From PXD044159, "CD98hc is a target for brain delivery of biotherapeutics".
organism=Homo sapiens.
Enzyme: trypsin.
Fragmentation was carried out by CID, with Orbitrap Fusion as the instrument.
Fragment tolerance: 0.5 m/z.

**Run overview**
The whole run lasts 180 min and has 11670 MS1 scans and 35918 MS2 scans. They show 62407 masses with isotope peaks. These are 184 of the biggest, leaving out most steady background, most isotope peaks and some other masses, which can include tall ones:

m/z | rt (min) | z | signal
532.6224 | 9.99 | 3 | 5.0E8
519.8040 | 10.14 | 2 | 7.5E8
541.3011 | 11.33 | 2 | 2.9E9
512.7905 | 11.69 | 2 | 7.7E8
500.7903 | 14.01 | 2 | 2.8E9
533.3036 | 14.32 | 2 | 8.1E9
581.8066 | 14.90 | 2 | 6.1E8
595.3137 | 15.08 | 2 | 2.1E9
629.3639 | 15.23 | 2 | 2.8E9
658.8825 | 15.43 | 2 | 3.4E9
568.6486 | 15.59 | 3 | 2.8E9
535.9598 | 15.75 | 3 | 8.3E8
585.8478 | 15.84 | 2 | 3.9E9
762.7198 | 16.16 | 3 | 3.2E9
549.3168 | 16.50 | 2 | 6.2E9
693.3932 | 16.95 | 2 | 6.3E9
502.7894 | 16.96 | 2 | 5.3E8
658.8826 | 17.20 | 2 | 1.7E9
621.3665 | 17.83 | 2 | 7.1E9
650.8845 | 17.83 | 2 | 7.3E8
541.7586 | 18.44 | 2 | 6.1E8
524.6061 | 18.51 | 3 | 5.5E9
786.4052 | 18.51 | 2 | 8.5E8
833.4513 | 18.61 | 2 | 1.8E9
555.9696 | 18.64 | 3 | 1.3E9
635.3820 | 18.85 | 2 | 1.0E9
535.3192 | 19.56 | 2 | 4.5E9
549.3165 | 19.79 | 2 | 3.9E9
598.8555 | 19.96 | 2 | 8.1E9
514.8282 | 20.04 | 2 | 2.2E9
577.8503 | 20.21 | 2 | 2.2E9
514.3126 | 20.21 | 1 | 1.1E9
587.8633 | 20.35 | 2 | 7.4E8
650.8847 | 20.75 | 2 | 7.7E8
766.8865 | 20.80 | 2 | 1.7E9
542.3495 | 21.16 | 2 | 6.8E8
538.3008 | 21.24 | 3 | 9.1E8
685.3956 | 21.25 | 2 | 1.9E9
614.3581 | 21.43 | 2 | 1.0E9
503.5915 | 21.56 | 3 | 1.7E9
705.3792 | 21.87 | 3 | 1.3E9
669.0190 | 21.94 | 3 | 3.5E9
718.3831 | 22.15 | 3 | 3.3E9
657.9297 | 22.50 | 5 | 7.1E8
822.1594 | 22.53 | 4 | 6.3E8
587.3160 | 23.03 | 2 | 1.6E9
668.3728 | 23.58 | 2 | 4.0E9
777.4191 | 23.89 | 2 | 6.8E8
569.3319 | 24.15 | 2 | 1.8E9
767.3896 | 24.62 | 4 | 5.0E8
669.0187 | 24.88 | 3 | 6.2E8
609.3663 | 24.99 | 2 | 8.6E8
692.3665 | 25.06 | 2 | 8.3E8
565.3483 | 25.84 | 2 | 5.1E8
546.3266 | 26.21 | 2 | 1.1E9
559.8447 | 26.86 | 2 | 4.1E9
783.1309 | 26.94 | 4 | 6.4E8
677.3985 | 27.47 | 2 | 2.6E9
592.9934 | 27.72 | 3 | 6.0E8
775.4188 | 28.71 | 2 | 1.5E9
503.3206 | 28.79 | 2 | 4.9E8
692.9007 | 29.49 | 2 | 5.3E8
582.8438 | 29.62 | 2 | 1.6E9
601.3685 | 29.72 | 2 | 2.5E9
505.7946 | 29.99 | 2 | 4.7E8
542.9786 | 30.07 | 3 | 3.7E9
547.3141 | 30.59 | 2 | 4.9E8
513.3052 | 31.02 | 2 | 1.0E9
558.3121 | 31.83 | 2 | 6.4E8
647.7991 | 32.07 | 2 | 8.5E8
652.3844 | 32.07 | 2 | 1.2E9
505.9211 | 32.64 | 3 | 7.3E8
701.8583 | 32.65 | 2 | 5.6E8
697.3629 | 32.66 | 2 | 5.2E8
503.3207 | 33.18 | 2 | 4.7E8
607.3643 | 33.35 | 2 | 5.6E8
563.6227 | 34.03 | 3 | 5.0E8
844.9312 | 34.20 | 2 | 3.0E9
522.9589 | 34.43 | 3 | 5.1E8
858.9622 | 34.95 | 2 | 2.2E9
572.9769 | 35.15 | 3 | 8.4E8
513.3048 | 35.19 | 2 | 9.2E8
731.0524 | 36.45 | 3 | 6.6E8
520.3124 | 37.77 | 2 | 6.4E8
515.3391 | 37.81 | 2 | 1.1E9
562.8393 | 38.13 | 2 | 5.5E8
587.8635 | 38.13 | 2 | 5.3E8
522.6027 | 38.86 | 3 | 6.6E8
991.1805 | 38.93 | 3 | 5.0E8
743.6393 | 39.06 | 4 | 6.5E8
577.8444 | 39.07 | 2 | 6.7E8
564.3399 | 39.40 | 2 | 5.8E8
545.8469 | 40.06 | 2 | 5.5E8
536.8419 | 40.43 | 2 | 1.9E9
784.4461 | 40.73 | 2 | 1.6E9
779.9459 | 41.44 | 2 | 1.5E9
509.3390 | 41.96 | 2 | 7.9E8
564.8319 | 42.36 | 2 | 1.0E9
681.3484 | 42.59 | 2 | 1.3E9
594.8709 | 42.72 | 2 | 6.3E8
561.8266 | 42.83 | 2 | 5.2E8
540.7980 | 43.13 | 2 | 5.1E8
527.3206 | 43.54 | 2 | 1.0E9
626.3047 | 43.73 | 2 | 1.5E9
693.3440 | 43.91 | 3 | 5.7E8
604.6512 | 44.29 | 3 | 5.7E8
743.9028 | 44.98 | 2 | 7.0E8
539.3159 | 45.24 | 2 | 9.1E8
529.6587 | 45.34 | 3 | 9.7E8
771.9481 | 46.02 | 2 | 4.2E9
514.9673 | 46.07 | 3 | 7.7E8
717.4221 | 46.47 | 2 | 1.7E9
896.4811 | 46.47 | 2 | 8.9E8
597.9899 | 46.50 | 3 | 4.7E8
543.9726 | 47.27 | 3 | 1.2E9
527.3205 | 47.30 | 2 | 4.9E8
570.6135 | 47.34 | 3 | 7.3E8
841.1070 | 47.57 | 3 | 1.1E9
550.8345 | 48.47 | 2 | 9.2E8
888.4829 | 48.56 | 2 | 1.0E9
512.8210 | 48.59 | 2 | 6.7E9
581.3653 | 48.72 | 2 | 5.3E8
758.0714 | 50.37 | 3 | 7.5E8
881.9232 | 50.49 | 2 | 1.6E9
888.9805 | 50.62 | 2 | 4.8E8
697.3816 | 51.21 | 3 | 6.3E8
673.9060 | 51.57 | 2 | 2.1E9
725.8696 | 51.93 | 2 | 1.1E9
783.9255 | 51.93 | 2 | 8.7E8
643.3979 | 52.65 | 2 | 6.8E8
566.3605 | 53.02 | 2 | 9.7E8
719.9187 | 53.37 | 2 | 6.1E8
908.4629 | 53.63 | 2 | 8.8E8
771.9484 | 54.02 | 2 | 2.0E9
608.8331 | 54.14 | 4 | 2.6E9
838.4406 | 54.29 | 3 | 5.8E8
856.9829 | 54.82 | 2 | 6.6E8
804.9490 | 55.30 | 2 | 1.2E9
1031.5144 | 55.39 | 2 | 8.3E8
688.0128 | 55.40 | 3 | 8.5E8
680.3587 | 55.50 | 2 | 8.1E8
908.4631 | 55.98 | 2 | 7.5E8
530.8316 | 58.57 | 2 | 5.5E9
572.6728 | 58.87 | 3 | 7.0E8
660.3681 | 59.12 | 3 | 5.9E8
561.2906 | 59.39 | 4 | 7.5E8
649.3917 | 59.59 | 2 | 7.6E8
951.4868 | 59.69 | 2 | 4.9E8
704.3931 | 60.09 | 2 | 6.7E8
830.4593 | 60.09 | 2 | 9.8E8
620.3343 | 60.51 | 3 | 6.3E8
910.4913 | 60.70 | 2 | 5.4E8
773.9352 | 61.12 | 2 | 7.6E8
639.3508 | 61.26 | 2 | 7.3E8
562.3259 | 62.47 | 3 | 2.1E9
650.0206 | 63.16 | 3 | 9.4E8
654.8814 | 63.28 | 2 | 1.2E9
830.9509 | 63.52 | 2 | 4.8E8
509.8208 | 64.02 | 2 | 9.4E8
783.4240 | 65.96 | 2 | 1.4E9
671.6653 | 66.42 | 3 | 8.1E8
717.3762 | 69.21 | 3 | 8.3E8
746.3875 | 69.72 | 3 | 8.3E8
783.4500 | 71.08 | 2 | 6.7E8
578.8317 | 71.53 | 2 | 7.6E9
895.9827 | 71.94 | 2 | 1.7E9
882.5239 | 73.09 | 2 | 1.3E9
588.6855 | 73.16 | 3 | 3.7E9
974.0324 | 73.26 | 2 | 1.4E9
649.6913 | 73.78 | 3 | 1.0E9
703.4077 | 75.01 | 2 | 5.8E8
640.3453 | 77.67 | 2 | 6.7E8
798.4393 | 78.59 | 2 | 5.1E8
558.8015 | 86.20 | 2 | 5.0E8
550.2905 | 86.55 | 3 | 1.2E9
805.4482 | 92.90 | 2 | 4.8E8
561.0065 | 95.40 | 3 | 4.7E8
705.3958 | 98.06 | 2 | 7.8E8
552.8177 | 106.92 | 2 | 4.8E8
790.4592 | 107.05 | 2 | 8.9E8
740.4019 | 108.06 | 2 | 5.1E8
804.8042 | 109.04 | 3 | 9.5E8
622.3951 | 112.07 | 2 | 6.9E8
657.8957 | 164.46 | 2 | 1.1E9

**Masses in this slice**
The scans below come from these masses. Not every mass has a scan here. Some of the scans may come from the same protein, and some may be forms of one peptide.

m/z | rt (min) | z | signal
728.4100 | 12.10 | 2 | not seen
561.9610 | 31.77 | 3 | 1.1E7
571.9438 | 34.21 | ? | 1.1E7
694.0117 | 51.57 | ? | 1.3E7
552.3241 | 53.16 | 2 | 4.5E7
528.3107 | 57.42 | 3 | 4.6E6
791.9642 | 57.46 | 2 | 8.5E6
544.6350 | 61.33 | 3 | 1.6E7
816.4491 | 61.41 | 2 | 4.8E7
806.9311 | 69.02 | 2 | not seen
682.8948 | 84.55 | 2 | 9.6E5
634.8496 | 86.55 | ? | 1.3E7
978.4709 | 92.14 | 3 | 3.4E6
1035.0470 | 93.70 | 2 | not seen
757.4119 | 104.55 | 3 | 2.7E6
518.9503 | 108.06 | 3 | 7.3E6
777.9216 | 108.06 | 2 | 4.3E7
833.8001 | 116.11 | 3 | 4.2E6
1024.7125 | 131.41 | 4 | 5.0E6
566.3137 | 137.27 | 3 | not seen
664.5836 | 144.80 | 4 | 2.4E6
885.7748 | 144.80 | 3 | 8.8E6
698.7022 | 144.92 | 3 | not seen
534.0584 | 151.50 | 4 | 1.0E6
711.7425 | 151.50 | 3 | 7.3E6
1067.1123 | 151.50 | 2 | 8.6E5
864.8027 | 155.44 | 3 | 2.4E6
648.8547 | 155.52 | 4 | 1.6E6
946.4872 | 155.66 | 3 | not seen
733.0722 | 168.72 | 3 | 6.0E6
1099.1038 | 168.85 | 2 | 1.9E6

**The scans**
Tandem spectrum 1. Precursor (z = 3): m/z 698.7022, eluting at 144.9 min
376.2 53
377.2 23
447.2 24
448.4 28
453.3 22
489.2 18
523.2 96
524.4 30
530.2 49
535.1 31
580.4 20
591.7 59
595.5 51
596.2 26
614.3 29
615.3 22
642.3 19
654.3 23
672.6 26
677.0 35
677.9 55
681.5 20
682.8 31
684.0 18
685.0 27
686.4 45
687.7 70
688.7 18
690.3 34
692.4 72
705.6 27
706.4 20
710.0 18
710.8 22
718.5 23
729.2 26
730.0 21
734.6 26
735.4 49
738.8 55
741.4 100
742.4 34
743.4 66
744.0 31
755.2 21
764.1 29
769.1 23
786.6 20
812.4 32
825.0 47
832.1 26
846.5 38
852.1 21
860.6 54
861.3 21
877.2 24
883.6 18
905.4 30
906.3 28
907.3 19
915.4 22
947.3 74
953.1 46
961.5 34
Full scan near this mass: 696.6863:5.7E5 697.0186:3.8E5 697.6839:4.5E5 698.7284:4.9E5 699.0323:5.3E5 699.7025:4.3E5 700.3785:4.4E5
Interpretation: (+229.16)-QDPLVLYMYGAPQDVR
Estimated confidence: probable, 90%
Matched peaks: y8++ 453.3; b8++ 595.5; y5+ 614.3; b9++ 677.0; b10++ 705.6; y12++ 706.4; b11++ 741.4; y8+ 905.4

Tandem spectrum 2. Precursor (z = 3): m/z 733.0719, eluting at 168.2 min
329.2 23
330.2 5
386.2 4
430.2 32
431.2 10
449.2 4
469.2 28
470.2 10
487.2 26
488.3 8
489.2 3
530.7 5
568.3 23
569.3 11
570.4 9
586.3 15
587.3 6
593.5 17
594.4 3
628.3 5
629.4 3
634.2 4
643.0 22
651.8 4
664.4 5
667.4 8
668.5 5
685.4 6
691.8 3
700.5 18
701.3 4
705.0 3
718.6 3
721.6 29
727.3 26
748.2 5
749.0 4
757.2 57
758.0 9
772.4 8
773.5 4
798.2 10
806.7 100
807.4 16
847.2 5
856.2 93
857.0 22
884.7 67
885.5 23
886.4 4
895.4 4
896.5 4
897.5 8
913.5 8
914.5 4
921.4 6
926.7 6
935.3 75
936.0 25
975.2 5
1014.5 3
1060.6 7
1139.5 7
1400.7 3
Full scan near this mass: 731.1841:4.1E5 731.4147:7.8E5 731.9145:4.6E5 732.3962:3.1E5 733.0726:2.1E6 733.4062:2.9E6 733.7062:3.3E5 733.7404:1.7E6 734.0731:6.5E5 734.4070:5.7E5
Interpretation: (+229.16)-DQLSVLENGVDIVVGTPGR
Estimated confidence: secure, 99%
Matched peaks: y3+ 329.2; y4+ 430.2; y4+ isotope 431.2; y5-H2O+ 469.2; y5+ 487.2; y5+ isotope 488.3; b3-H2O+ or y6-H2O+ 568.3; y6+ or b3+ 586.3; b9++ 593.5; b10++ 643.0; y7-H2O+ 667.4; y7+ 685.4; b11++ 700.5; parent-H2O+++ 727.3; b12++ 757.2; b5+ 772.4; b5+ isotope 773.5; b13++ or y16++ 806.7; b14++ 856.2; b15++ 884.7; b6+ 885.5; b6+ isotope 886.4; y9-H2O+ 895.4; y9+ 913.5; y9+ isotope 914.5; b16++ 935.3; b7+ 1014.5

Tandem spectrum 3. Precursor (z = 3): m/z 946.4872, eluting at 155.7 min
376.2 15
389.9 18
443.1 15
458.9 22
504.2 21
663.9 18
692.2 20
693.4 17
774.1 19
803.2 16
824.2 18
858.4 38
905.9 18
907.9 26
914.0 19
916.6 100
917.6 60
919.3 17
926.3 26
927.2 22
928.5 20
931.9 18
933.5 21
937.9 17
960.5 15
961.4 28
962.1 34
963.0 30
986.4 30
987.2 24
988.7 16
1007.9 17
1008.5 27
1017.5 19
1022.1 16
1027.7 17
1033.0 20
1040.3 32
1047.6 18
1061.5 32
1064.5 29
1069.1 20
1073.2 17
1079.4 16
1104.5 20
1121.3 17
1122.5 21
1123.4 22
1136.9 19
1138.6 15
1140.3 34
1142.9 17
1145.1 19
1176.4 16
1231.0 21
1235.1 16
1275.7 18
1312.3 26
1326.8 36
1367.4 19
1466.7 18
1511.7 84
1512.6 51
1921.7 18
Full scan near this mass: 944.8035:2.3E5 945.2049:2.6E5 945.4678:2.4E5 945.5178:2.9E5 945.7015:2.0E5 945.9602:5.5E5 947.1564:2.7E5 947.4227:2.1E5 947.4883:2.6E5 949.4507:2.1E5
Interpretation: (+229.16)-QESTVSFNPYEPELAPWAADK(+229.16)
Estimated confidence: probable, 90%
Matched peaks: y1+ 376.2; y6++ 458.9; y10++ 663.9; b10++ 692.2; y13++ 858.4; y6+ 916.6; y6+ isotope 917.6; b14++ 926.3; b15++ 961.4; b7+ 1008.5; y16++ 1033.0; y17-H2O++ 1073.2; b8-H2O+ 1104.5; b8+ 1122.5; b18++ 1138.6; y19++ 1176.4; y10+ 1326.8; b11+ 1511.7; b11+ isotope 1512.6

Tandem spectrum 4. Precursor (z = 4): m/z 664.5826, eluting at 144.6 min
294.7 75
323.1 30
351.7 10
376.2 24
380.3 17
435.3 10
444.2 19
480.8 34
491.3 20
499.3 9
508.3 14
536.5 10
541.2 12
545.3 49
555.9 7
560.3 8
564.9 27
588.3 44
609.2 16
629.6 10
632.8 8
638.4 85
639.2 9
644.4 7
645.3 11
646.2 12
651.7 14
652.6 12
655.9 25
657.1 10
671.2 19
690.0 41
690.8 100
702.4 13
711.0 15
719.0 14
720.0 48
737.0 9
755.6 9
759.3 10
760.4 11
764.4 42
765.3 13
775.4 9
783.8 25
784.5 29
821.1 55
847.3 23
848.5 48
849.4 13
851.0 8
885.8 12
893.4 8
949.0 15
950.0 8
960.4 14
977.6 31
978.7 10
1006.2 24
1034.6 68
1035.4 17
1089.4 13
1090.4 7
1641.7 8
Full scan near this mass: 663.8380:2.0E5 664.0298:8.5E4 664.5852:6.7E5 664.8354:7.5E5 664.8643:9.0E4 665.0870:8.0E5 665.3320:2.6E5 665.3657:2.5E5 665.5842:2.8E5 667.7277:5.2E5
Interpretation: (+229.16)-IDC(+57.02)DNLEQYFIQQGGGPDK(+229.16)
Estimated confidence: secure, 99%
Matched peaks: y3++ 294.7; y4++ 323.1; y5++ 351.7; y1+ 376.2; y6++ 380.3; y7++ 444.2; b6++ 480.8; y2+ 491.3; y8++ 508.3; b7++ 545.3; y9-H2O++ 555.9; y9++ 564.9; y3+ 588.3; y10++ 638.4; y4+ 645.3; b9++ 690.8; y5+ 702.4; y11-H2O++ 711.0; y11++ 720.0; y6+ 759.3; b10++ 764.4; y12++ 783.8; b11++ 821.1; b5+ 847.3; y13++ 848.5; b13++ 949.0; b6+ 960.4; b14++ 977.6; b15++ 1006.2; b16++ 1034.6; b7+ 1089.4; b7+ isotope 1090.4

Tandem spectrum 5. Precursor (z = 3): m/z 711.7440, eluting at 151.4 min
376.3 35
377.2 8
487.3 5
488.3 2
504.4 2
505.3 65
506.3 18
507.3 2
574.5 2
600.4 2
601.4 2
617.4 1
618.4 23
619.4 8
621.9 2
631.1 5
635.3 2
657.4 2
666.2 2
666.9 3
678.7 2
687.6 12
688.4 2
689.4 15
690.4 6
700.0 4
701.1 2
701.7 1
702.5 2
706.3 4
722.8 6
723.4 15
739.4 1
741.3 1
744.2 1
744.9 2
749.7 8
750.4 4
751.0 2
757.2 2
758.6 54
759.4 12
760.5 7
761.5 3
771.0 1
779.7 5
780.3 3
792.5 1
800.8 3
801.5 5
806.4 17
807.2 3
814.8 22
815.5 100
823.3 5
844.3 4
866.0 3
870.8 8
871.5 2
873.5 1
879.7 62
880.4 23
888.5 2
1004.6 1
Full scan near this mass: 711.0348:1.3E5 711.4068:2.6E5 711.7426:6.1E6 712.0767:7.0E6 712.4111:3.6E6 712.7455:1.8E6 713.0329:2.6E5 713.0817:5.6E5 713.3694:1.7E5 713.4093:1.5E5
Interpretation: GHVDILAPTVQELAALEK(+229.16)
Estimated confidence: secure, 99%
Matched peaks: y1+ 376.3; y1+ isotope 377.2; y2-H2O+ 487.3; y2-H2O+ isotope 488.3; y2+ 505.3; y2+ isotope 506.3; y3-H2O+ 600.4; y3+ 618.4; y3+ isotope 619.4; b13++ 687.6; y4+ 689.4; y4+ isotope 690.4; b7+ 706.3; b14++ 722.8; b15++ 758.6; y13++ or b16-NH3++ 806.4; b16++ 814.8; b17++ 879.7

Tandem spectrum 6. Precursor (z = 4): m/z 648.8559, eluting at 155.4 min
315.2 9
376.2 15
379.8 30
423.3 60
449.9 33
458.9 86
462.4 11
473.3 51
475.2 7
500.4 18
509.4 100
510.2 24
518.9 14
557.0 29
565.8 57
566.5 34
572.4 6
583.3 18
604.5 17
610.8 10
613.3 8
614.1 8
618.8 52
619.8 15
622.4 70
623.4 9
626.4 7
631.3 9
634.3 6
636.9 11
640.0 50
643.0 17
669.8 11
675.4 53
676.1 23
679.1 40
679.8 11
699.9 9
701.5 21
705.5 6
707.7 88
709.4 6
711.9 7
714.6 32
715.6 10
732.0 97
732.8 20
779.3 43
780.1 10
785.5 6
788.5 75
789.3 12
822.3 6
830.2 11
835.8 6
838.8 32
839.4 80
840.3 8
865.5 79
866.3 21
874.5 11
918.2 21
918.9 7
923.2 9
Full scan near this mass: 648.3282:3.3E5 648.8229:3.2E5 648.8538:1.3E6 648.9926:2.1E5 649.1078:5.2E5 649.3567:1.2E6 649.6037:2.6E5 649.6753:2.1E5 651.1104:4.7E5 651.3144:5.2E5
Interpretation: (+229.16)-TC(+57.02)ESDTLEALLLTASERPK(+229.16)
Estimated confidence: secure, 99%
Matched peaks: y3++ 315.2; y1+ 376.2; y6++ 458.9; y2+ 473.3; y7++ 509.4; b9++ 618.8; y9++ 622.4; b10++ 675.4; y10++ 679.1; y17+++ 701.5; y11-H2O++ 705.5; y11++ 714.6; b11++ 732.0; y12++ 779.3; b12++ 788.5; b5+ 822.3; y13++ 835.8; b13++ 839.4; b14-H2O++ 865.5; b14++ 874.5; b15++ 918.2; b6+ 923.2

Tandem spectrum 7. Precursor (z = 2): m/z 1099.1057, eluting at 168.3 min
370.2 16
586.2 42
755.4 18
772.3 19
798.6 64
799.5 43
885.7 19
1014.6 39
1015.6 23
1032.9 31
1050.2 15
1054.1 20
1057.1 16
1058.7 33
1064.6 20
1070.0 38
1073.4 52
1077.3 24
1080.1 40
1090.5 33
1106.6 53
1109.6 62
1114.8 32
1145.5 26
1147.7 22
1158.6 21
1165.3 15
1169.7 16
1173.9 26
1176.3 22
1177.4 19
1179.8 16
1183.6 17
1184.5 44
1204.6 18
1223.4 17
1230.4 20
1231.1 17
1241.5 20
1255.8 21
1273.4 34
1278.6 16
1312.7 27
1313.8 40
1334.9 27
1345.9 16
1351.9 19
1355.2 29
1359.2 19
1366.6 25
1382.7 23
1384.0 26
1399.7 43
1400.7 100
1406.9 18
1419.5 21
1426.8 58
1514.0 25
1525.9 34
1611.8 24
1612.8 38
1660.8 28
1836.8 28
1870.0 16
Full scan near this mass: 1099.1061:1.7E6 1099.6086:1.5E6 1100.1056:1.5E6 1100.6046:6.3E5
The same neutral mass as scan 2, at another charge and at about the same time. The peaks in common include scan 2's b5+, b6+ and b7+.
Interpretation: (+229.16)-DQLSVLENGVDIVVGTPGR
Estimated confidence: probable, 90%
Matched peaks: y6+ or b3+ 586.2; b5-NH3+ 755.4; b5+ 772.3; y8+ 798.6; y8+ isotope 799.5; b6+ 885.7; b7+ 1014.6; b7+ isotope 1015.6; parent-H2O++ 1090.5; y12+ 1183.6; y13+ 1312.7; b11-NH3+ 1382.7; b11+ 1399.7; y16+ or b13+ 1611.8

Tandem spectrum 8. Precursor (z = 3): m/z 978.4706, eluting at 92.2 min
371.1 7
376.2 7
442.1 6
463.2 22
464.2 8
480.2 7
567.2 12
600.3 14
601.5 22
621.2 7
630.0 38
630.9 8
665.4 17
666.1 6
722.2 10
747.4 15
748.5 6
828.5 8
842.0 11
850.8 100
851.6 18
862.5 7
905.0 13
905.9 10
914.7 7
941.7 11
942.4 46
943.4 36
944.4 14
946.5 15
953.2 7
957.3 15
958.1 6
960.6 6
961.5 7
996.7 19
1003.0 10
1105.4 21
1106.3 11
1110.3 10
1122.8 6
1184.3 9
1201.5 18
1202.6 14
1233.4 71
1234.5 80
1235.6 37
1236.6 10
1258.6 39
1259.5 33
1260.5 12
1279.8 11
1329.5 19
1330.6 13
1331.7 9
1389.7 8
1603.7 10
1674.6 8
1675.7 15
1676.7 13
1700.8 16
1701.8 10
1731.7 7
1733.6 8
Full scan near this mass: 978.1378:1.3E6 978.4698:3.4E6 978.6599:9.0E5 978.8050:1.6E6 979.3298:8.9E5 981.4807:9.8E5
Interpretation: (+229.16)-SYSPYDYQPC(+57.02)LAGPNQDFHSK(+229.16) with an M+1 precursor
Estimated confidence: favoured, 80%
Competing matches: (+229.16)-SYSPYDYQ(+0.98)PC(+57.02)LAGPNQDFHSK(+229.16) (outside chance, 5%)
Matched peaks (best match): y1+ 376.2; y2+ 463.2; y2+ isotope 464.2; b2+ 480.2; b3+ 567.2; y3+ 600.3; y8++ 601.5; y9++ 630.0; y10++ 665.4; y11++ 722.2; y4+ 747.4; y4+ isotope 748.5; y13++ 850.8; y5+ 862.5; b6+ 942.4; b7+ 1105.4; b7+ isotope 1106.3; y8+ 1201.5; y8+ isotope 1202.6; b8+ 1233.4; y9+ 1258.6; y9+ isotope 1259.5; y10+ 1329.5; b11+ 1603.7; b12+ 1674.6; b13+ 1731.7

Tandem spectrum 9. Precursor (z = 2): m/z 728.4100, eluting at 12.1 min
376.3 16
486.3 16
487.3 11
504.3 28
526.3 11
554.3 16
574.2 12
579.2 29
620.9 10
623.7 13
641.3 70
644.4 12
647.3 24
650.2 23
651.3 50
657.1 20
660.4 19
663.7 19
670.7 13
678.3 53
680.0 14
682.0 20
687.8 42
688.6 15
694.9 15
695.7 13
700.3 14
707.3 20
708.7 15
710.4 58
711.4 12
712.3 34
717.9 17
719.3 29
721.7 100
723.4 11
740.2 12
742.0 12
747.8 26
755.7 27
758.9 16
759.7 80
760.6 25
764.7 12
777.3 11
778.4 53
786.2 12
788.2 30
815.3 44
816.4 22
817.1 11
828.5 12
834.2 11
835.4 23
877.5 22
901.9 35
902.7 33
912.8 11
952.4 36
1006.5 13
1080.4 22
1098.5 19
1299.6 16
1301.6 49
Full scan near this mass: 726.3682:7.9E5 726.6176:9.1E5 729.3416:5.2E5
Interpretation: (+229.16)-GYEVHHQK(+229.16)
Estimated confidence: secure, 99%
Matched peaks: y1+ 376.3; y2-H2O+ 486.3; y2+ 504.3; b3+ 579.2; y3+ 641.3; b4-H2O+ 660.4; b4+ 678.3; parent-H2O++ 719.3; y4+ 778.4; b5+ 815.3; b5+ isotope 816.4; y5+ 877.5; b6+ 952.4; y6+ 1006.5; b7+ 1080.4

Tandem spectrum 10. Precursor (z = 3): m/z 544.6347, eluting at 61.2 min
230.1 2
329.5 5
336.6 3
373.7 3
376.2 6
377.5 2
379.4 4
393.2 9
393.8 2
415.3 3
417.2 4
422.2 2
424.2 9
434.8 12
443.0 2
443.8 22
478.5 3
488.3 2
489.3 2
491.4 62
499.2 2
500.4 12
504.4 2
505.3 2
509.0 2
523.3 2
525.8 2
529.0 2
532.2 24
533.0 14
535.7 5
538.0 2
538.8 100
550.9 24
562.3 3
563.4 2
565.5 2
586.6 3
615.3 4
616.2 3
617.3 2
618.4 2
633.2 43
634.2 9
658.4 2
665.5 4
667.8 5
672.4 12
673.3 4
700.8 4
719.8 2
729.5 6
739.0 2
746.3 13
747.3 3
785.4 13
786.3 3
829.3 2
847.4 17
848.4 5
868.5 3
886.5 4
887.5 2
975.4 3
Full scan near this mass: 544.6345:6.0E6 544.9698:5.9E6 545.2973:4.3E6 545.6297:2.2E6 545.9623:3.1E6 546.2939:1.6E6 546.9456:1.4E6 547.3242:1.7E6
Interpretation: (+229.16)-VSAQGITLTDNQR
Estimated confidence: secure, 99%
Matched peaks: y6++ 373.7; b6++ 393.2; y3+ 417.2; y7++ 424.2; b7-H2O++ 434.8; b7++ 443.8; b8-H2O++ 491.4; b8++ or y9-H2O++ 500.4; y4+ 532.2; parent-H2O+++ 538.8; b9++ 550.9; y5+ 633.2; y5+ isotope 634.2; b11++ 665.5; b5+ 672.4; b5+ isotope 673.3; y6+ 746.3; y6+ isotope 747.3; b6+ 785.4; b6+ isotope 786.3; y7+ 847.4; y7+ isotope 848.4; b7-H2O+ 868.5; b7+ 886.5; b7+ isotope 887.5

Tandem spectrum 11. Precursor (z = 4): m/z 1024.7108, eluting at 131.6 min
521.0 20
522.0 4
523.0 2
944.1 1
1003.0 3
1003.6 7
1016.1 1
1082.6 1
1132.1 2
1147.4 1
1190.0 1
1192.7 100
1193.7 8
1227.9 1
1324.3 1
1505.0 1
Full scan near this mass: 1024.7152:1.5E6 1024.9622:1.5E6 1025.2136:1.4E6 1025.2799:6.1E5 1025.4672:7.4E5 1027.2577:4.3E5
Interpretation: unknown

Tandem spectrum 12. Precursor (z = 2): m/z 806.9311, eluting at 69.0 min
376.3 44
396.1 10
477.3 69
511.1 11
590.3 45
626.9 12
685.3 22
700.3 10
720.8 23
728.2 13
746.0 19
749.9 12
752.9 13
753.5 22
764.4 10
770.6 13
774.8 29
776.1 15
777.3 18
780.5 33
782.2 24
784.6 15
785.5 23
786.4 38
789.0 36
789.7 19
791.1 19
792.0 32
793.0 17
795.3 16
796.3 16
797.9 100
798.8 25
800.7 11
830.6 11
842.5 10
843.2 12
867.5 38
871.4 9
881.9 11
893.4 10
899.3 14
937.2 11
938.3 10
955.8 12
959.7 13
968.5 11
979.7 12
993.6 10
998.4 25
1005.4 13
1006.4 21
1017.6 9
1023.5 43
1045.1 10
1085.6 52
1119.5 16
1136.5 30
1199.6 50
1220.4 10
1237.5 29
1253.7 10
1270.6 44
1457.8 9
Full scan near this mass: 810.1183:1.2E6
Interpretation: TAAVANSMNYLTK(+229.16)
Estimated confidence: secure, 99%
Matched peaks: y1+ 376.3; b5-H2O+ 396.1; y2+ 477.3; b6-NH3+ 511.1; y3+ 590.3; y10++ 685.3; y4+ 753.5; parent-H2O++ 797.9; y5+ 867.5; b10-H2O+ 1005.4; b10-NH3+ 1006.4; b10+ 1023.5; y7+ 1085.6; b11-NH3+ 1119.5; b11+ 1136.5; y8+ 1199.6; b12-NH3+ 1220.4; b12+ 1237.5; y9-NH3+ 1253.7; y9+ 1270.6

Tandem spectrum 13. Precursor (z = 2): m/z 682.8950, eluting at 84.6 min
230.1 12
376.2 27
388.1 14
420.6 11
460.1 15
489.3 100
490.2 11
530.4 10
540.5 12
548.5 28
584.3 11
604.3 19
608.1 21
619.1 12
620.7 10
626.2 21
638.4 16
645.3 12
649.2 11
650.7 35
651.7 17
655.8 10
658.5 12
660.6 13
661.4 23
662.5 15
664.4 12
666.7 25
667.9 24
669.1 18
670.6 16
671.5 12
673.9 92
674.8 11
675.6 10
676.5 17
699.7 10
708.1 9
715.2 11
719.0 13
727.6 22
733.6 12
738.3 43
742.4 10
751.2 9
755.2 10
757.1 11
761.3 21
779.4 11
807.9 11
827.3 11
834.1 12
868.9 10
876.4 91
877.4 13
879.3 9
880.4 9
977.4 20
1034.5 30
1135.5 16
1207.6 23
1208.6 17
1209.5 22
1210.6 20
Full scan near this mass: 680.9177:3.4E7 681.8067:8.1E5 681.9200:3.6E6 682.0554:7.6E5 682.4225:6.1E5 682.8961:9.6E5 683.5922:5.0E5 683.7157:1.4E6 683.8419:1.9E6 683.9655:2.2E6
Interpretation: (+229.16)-TGPFEDLK(+229.16)
Estimated confidence: secure, 99%
Matched peaks: y1+ 376.2; b2+ 388.1; y2+ 489.3; y2+ isotope 490.2; y3+ 604.3; parent-H2O++ 673.9; b5+ 761.3; b6+ 876.4; b6+ isotope 877.4; y5+ 880.4; y6+ 977.4; y7+ 1034.5

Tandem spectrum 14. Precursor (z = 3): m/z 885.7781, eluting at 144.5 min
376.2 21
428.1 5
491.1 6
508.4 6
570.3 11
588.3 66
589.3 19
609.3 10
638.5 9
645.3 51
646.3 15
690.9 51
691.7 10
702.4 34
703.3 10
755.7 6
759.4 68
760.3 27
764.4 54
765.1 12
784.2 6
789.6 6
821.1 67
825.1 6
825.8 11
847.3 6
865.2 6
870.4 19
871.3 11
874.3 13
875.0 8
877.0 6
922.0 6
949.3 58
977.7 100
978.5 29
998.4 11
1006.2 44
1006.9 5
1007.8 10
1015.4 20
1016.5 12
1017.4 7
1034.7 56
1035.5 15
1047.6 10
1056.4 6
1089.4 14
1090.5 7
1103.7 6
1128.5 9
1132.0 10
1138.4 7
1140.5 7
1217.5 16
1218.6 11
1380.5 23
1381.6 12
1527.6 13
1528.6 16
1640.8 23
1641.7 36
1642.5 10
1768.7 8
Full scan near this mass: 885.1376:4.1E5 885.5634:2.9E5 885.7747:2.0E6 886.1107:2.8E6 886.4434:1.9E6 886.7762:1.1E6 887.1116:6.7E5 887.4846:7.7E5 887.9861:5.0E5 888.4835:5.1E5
The same neutral mass as scan 4, in a different charge state and at about the same time. Shared peaks include that scan's y2+, y3+, y4+, y5+, y6+, y8++, y10++ and y12++.
Interpretation: (+229.16)-IDC(+57.02)DNLEQYFIQQGGGPDK(+229.16)
Estimated confidence: secure, 99%
Matched peaks: y1+ 376.2; y2+ 491.1; y8++ 508.4; y3-H2O+ 570.3; y3+ 588.3; y3+ isotope 589.3; b8++ 609.3; y10++ 638.5; y4+ 645.3; y4+ isotope 646.3; b9++ 690.9; y5+ 702.4; y5+ isotope 703.3; y6+ 759.4; y6+ isotope 760.3; b10++ 764.4; y12++ 784.2; b11++ 821.1; b5+ 847.3; y7-NH3+ 870.4; y7-NH3+ isotope 871.3; b13++ 949.3; b14++ 977.7; y8-NH3+ 998.4; b15++ 1006.2; y8+ 1015.4; y8+ isotope 1016.5; b16++ 1034.7; b7+ 1089.4; y9+ 1128.5; b18-H2O++ or b18-NH3++ 1132.0; b18++ 1140.5; b8+ 1217.5; b8+ isotope 1218.6; b9+ 1380.5; b9+ isotope 1381.6; b10+ 1527.6; b11+ 1640.8; b12+ 1768.7

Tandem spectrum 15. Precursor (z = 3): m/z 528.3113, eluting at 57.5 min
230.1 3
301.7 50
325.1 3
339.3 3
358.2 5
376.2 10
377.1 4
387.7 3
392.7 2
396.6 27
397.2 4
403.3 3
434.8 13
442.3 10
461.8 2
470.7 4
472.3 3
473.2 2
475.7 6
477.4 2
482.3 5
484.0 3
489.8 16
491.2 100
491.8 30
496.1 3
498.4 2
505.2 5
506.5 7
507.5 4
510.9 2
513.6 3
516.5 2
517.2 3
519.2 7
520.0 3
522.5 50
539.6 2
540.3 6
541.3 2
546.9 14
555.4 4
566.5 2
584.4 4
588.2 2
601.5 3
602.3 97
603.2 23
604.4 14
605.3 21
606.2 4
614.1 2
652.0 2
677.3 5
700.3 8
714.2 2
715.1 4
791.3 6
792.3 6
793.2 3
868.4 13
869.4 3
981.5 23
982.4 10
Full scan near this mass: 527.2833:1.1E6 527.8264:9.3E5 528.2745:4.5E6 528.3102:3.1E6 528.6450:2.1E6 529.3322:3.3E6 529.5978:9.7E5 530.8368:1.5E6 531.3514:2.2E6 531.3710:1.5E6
Interpretation: (+229.16)-QGSPTPALPEK(+229.16)
Estimated confidence: secure, 99%
Matched peaks: y3++ 301.7; y1+ 376.2; b2-H2O+ 397.2; b7++ 434.8; y6++ 442.3; b8++ 491.2; y2+ 505.2; parent-H2O+++ 522.5; y3+ 602.3; y3+ isotope 603.2; b5+ 700.3; b7+ 868.4; b7+ isotope 869.4; b8+ 981.5; b8+ isotope 982.4

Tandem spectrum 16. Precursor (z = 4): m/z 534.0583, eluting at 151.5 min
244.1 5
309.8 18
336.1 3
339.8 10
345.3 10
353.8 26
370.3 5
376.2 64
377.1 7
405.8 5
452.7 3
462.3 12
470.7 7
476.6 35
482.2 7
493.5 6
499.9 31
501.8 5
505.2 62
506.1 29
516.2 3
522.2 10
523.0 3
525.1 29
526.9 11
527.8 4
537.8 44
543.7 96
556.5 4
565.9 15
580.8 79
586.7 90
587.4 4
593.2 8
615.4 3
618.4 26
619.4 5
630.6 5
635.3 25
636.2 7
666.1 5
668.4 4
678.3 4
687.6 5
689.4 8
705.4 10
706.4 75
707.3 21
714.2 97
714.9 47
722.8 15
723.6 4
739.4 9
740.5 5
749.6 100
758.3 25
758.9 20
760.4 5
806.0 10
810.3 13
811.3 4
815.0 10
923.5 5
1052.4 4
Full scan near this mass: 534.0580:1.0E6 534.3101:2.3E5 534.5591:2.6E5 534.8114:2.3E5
The same neutral mass as scan 5, in a different charge state and at about the same time. Recurring here: scan 5's b13++, b14++, b15++, b16++, y1+, y2+, y3+ and y4+.
Interpretation: GHVDILAPTVQELAALEK(+229.16)
Estimated confidence: secure, 99%
Matched peaks: y3++ 309.8; y4++ 345.3; b7++ 353.8; y1+ 376.2; y1+ isotope 377.1; b9++ 452.7; y7++ 501.8; y2+ 505.2; b5+ 522.2; b5+ isotope 523.0; y8++ 565.9; y9++ 615.4; y3+ 618.4; y3+ isotope 619.4; b6+ 635.3; b6+ isotope 636.2; b13++ 687.6; y4+ 689.4; y11-H2O++ 705.4; b7+ 706.4; b7+ isotope 707.3; y11++ 714.2; b14++ 722.8; y12++ or b15-H2O++ 749.6; b15++ 758.3; y5+ 760.4; b16-H2O++ 806.0; b16++ 815.0

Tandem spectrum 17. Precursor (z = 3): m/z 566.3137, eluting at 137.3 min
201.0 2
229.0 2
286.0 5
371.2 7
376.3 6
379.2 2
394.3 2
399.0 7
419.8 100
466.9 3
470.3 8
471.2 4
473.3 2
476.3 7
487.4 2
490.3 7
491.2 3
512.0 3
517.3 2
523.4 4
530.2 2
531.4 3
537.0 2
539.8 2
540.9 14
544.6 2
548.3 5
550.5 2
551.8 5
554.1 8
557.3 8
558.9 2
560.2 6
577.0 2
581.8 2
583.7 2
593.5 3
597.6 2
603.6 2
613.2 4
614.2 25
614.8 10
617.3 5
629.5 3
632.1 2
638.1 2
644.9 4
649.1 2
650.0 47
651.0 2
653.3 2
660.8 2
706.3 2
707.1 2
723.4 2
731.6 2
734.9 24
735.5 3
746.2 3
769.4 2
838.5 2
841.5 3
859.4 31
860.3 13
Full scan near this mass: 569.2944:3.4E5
Interpretation: DLGLAFEIPPHMK(+229.16)
Estimated confidence: secure, 99%
Matched peaks: b2+ 229.0; b3+ 286.0; y1+ 376.3; y5++ 419.8; b5+ 470.3; y6++ 476.3; y7++ 540.9; y8++ 614.2; b6+ 617.3; y9++ 650.0; y11++ 734.9; b8+ 859.4; b8+ isotope 860.3

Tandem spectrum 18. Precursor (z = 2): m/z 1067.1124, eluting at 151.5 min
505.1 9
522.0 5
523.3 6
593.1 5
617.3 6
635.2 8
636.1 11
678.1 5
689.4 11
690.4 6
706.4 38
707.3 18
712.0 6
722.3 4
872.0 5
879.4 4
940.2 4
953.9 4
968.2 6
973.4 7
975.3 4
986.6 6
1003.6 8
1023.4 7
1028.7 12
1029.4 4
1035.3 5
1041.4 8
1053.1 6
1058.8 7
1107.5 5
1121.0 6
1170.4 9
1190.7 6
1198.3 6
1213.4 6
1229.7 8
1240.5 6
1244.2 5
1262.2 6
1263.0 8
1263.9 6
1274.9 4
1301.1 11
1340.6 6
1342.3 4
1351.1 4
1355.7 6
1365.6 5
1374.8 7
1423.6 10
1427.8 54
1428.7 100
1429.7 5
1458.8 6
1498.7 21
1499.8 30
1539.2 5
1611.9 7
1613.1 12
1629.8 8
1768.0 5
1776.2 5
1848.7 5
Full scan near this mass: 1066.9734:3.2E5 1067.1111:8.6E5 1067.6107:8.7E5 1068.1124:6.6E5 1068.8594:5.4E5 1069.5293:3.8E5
Same neutral mass as scan 5, at another charge and at about the same time. Recurring here: scan 5's b7+, y2+ and y4+.
Interpretation: GHVDILAPTVQELAALEK(+229.16)
Estimated confidence: favoured, 80%
Matched peaks: y2+ 505.1; b6-H2O+ 617.3; b6+ 635.2; y4+ 689.4; y4+ isotope 690.4; b7+ 706.4; b7+ isotope 707.3; b10+ 1003.6; y9+ 1229.7; b13-H2O+ 1355.7; y11+ 1427.8; b15-NH3+ or y12+ 1498.7

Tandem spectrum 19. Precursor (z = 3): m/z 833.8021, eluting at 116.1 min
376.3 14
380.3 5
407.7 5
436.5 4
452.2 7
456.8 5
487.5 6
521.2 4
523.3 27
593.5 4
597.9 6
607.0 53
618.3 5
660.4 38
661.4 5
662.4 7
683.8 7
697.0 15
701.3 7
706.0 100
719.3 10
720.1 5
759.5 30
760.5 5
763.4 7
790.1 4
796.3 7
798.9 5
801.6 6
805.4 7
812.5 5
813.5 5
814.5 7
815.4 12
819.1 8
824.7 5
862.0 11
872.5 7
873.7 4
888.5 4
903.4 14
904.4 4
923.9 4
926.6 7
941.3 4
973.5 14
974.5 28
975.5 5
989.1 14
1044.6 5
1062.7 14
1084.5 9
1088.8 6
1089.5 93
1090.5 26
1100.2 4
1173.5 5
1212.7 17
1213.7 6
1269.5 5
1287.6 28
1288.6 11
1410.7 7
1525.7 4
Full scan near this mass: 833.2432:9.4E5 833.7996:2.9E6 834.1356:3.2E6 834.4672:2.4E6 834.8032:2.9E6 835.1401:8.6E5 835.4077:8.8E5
Interpretation: (+229.16)-ATSETLAADPTPAATIVHFK(+229.16)
Estimated confidence: secure, 99%
Matched peaks: y1+ 376.3; y4++ 380.3; y2+ 523.3; y9++ 607.0; b4+ 618.3; y3+ 660.4; y3+ isotope 661.4; b12-H2O++ 683.8; y11-H2O++ 697.0; b5-H2O+ 701.3; y11++ 706.0; b5+ 719.3; y4+ 759.5; y4+ isotope 760.5; y12++ 763.4; y13++ 798.9; b15-H2O++ 805.4; b6-NH3+ 815.4; b16-H2O++ 862.0; y5+ 872.5; b7+ 903.4; b7+ isotope 904.4; y6+ 973.5; b8+ 974.5; b8+ isotope 975.5; b18++ 989.1; y7+ 1044.6; b19++ 1062.7; b9+ 1089.5; b9+ isotope 1090.5; y19++ 1100.2; y9+ 1212.7; y9+ isotope 1213.7; b11+ 1287.6; b11+ isotope 1288.6; y11+ 1410.7; y12+ 1525.7

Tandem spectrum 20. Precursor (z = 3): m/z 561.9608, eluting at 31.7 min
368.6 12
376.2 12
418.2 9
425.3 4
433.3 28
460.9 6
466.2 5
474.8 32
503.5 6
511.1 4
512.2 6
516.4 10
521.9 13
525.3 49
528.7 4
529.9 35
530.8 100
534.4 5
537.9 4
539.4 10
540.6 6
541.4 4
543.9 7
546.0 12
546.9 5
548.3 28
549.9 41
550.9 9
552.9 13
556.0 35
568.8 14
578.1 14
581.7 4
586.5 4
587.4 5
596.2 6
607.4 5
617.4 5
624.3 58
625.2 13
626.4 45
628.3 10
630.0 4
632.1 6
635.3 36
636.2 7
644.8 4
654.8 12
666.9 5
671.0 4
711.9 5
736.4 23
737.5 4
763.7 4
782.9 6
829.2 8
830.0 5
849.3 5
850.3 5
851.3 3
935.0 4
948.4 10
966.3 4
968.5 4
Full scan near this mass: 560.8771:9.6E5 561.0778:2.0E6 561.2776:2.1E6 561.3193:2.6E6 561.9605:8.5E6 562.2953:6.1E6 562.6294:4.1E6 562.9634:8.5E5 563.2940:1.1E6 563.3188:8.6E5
Interpretation: MHNQIPQVTSDGK(+229.16)
Estimated confidence: secure, 99%
Matched peaks: y5++ 368.6; y1+ 376.2; y6++ 418.2; b7++ 425.3; y2+ 433.3; b8++ 474.8; b4+ 511.1; b9-H2O++ 516.4; y8-H2O++ 521.9; b9++ 525.3; y8++ 530.8; y3+ 548.3; parent-H2O+++ 556.0; b10++ 568.8; y9++ 587.4; b5+ 624.3; b5+ isotope 625.2; b11++ 626.4; y4+ 635.3; y4+ isotope 636.2; b12++ 654.8; y5+ 736.4; y5+ isotope 737.5; b7+ 849.3; b8+ 948.4

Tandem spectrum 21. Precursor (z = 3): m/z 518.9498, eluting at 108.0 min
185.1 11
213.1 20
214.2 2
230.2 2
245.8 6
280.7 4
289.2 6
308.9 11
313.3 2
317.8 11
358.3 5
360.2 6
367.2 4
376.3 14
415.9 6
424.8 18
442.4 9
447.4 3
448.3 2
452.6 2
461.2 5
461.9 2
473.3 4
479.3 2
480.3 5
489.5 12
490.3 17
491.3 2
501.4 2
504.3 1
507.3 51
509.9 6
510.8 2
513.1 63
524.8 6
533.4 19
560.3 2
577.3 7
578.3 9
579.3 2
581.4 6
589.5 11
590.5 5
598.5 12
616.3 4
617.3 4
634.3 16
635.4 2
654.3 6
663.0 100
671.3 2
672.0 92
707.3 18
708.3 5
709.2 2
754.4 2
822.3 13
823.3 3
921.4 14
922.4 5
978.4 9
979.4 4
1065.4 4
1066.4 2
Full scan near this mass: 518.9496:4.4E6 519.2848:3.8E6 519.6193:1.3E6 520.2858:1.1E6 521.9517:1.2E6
Interpretation: LVFFAEDVGSNK(+229.16)
Estimated confidence: secure, 99%
Matched peaks: a2+ 185.1; b2+ 213.1; y2++ 245.8; y3++ 289.2; y4++ 317.8; b3+ 360.2; y5++ 367.2; y1+ 376.3; y6++ 424.8; b8++ 461.2; y2-NH3+ 473.3; y7-H2O++ 480.3; y7++ or b9++ 489.5; y2+ 490.3; y2+ isotope 491.3; b4+ 507.3; parent-H2O+++ 513.1; b10++ 533.4; y3+ 577.3; b5+ 578.3; b5+ isotope 579.3; b11-H2O++ 581.4; y9-H2O++ 589.5; y9++ 598.5; y4-H2O+ 616.3; y4+ 634.3; y4+ isotope 635.4; y10-H2O++ 663.0; y10++ 672.0; b6+ 707.3; b6+ isotope 708.3; b7+ 822.3; b7+ isotope 823.3; b8+ 921.4; b8+ isotope 922.4; b9+ 978.4; b9+ isotope 979.4; b10+ 1065.4; b10+ isotope 1066.4

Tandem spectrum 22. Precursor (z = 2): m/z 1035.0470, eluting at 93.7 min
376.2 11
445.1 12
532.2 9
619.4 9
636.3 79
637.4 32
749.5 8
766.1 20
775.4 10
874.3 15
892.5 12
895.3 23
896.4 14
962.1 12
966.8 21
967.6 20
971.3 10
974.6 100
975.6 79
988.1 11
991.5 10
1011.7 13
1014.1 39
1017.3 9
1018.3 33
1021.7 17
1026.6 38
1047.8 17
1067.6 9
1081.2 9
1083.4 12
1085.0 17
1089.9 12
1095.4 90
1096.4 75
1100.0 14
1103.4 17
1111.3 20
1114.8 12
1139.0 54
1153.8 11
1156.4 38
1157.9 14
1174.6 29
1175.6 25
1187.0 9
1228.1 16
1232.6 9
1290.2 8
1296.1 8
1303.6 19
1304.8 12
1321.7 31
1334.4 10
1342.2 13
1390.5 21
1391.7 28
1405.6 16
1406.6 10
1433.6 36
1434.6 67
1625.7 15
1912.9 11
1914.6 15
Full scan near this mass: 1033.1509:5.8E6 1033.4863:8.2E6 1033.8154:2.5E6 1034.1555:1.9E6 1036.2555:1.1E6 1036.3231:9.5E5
Interpretation: (+229.16)-SQSFSEAEPQLPPAPVR
Estimated confidence: secure, 99%
Matched peaks: b2+ 445.1; b3+ 532.2; y6+ 636.3; y6+ isotope 637.4; y7+ 749.5; b6+ 895.3; b6+ isotope 896.4; y9+ 974.6; y9+ isotope 975.6; b8+ 1095.4; b8+ isotope 1096.4; y10+ 1103.4; y11+ 1174.6; y11+ isotope 1175.6; y12+ or b10-NH3+ 1303.6; y13+ 1390.5; a11+ 1405.6; b11+ 1433.6

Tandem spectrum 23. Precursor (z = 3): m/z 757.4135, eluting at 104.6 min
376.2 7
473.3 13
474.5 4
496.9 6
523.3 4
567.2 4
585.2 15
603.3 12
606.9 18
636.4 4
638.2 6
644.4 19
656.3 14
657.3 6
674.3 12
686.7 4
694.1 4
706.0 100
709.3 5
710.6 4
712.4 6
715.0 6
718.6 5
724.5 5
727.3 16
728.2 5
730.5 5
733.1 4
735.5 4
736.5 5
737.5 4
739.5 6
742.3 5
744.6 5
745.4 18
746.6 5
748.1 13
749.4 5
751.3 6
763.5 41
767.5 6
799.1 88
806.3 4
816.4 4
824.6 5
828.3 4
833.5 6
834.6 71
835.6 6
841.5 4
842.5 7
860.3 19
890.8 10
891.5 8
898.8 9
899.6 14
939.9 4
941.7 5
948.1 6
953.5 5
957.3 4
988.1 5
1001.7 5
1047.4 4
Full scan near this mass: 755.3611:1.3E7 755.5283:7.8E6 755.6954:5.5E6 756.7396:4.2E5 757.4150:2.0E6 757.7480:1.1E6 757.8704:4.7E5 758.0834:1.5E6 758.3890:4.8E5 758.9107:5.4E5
Relative to scan 19, the neutral mass is about 229.17 Da lighter. Recurring here: that scan's y1+, y2+, y9++, y11++, y12++ and y13++. Shifted by that mass: scan 19's b7+ to 674.3, b8+ to 745.4, b9+ to 860.3.
Interpretation: ATSETLAADPTPAATIVHFK(+229.16)
Estimated confidence: secure, 99%
Matched peaks: y1+ 376.2; y2+ 523.3; b6-H2O+ 585.2; b6+ 603.3; y9++ 606.9; b7-H2O+ 656.3; b7+ 674.3; y11++ 706.0; b8-H2O+ 727.3; b8-H2O+ isotope 728.2; b8+ 745.4; b8+ isotope 746.6; y12++ 763.5; y13++ 799.1; y14++ 834.6; b9+ 860.3; y15++ 890.8; y16++ 941.7

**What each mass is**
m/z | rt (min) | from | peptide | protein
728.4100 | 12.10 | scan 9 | (+229.16)-GYEVHHQK(+229.16) | APP
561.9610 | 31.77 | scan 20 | MHNQIPQVTSDGK(+229.16) | DDX1
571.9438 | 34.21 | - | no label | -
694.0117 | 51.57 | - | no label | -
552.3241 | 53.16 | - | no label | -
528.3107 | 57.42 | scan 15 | (+229.16)-QGSPTPALPEK(+229.16) | TNS1
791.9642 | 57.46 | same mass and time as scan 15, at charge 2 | (+229.16)-QGSPTPALPEK(+229.16) | TNS1
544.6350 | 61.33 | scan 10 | (+229.16)-VSAQGITLTDNQR | TNS1 (or a close relative)
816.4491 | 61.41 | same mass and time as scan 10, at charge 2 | (+229.16)-VSAQGITLTDNQR | TNS1 (or a close relative)
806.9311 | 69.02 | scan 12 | TAAVANSMNYLTK(+229.16) | UGGT1
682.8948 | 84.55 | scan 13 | (+229.16)-TGPFEDLK(+229.16) | SYK
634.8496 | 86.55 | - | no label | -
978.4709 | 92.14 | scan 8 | (+229.16)-SYSPYDYQPC(+57.02)LAGPNQDFHSK(+229.16) with an M+1 precursor (modification uncertain) | TNS1
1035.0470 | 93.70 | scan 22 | (+229.16)-SQSFSEAEPQLPPAPVR | TNS1
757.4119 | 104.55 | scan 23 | ATSETLAADPTPAATIVHFK(+229.16) | TNS1
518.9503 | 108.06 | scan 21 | LVFFAEDVGSNK(+229.16) | APP
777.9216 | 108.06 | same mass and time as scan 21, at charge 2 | LVFFAEDVGSNK(+229.16) | APP
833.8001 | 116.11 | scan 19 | (+229.16)-ATSETLAADPTPAATIVHFK(+229.16) | TNS1
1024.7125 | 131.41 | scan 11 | no label | -
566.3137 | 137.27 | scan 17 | DLGLAFEIPPHMK(+229.16) | DDX1
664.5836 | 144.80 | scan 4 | (+229.16)-IDC(+57.02)DNLEQYFIQQGGGPDK(+229.16) | DDX1
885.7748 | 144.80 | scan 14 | (+229.16)-IDC(+57.02)DNLEQYFIQQGGGPDK(+229.16) | DDX1
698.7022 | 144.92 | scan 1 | (+229.16)-QDPLVLYMYGAPQDVR | FGD4
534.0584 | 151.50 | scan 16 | GHVDILAPTVQELAALEK(+229.16) | DDX1
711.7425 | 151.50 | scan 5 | GHVDILAPTVQELAALEK(+229.16) | DDX1
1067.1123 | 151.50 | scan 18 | GHVDILAPTVQELAALEK(+229.16) (uncertain) | DDX1, if the peptide is right
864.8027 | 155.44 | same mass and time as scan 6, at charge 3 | (+229.16)-TC(+57.02)ESDTLEALLLTASERPK(+229.16) | UGGT1
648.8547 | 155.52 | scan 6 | (+229.16)-TC(+57.02)ESDTLEALLLTASERPK(+229.16) | UGGT1
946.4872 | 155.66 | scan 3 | (+229.16)-QESTVSFNPYEPELAPWAADK(+229.16) | SYK
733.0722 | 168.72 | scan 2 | (+229.16)-DQLSVLENGVDIVVGTPGR | DDX1
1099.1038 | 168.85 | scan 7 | (+229.16)-DQLSVLENGVDIVVGTPGR | DDX1

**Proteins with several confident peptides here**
- Scans 2, 4, 5, 7, 14, 16, 17 and 20: 5 peptides of ATP-dependent RNA helicase DDX1 (DDX1, Q92499). These scans cover residues 211-223, 331-349, 387-399, 517-535 and 703-720 of its 740 residues. Scan 18 may belong here too.
- Scans 3 and 13: 2 peptides of Tyrosine-protein kinase SYK (SYK, P43405). These scans cover residues 117-124 and 314-334 of its 635 residues.
- Scans 6 and 12: 2 peptides of UDP-glucose:glycoprotein glucosyltransferase 1 (UGGT1, Q9NYU2). These scans cover residues 158-176 and 732-744 of its 1555 residues.
- Scans 8, 10, 15, 19, 22 and 23: 5 peptides of Tensin-1 (TNS1, Q9HBL0). These scans cover residues 744-760, 917-937, 1483-1493 and 1725-1757 of its 1839 residues. 1 of the peptides could also come from a close relative.
- Scans 9 and 21: 2 peptides of Amyloid-beta precursor protein (APP, P05067). These scans cover residues 680-699 of its 770 residues.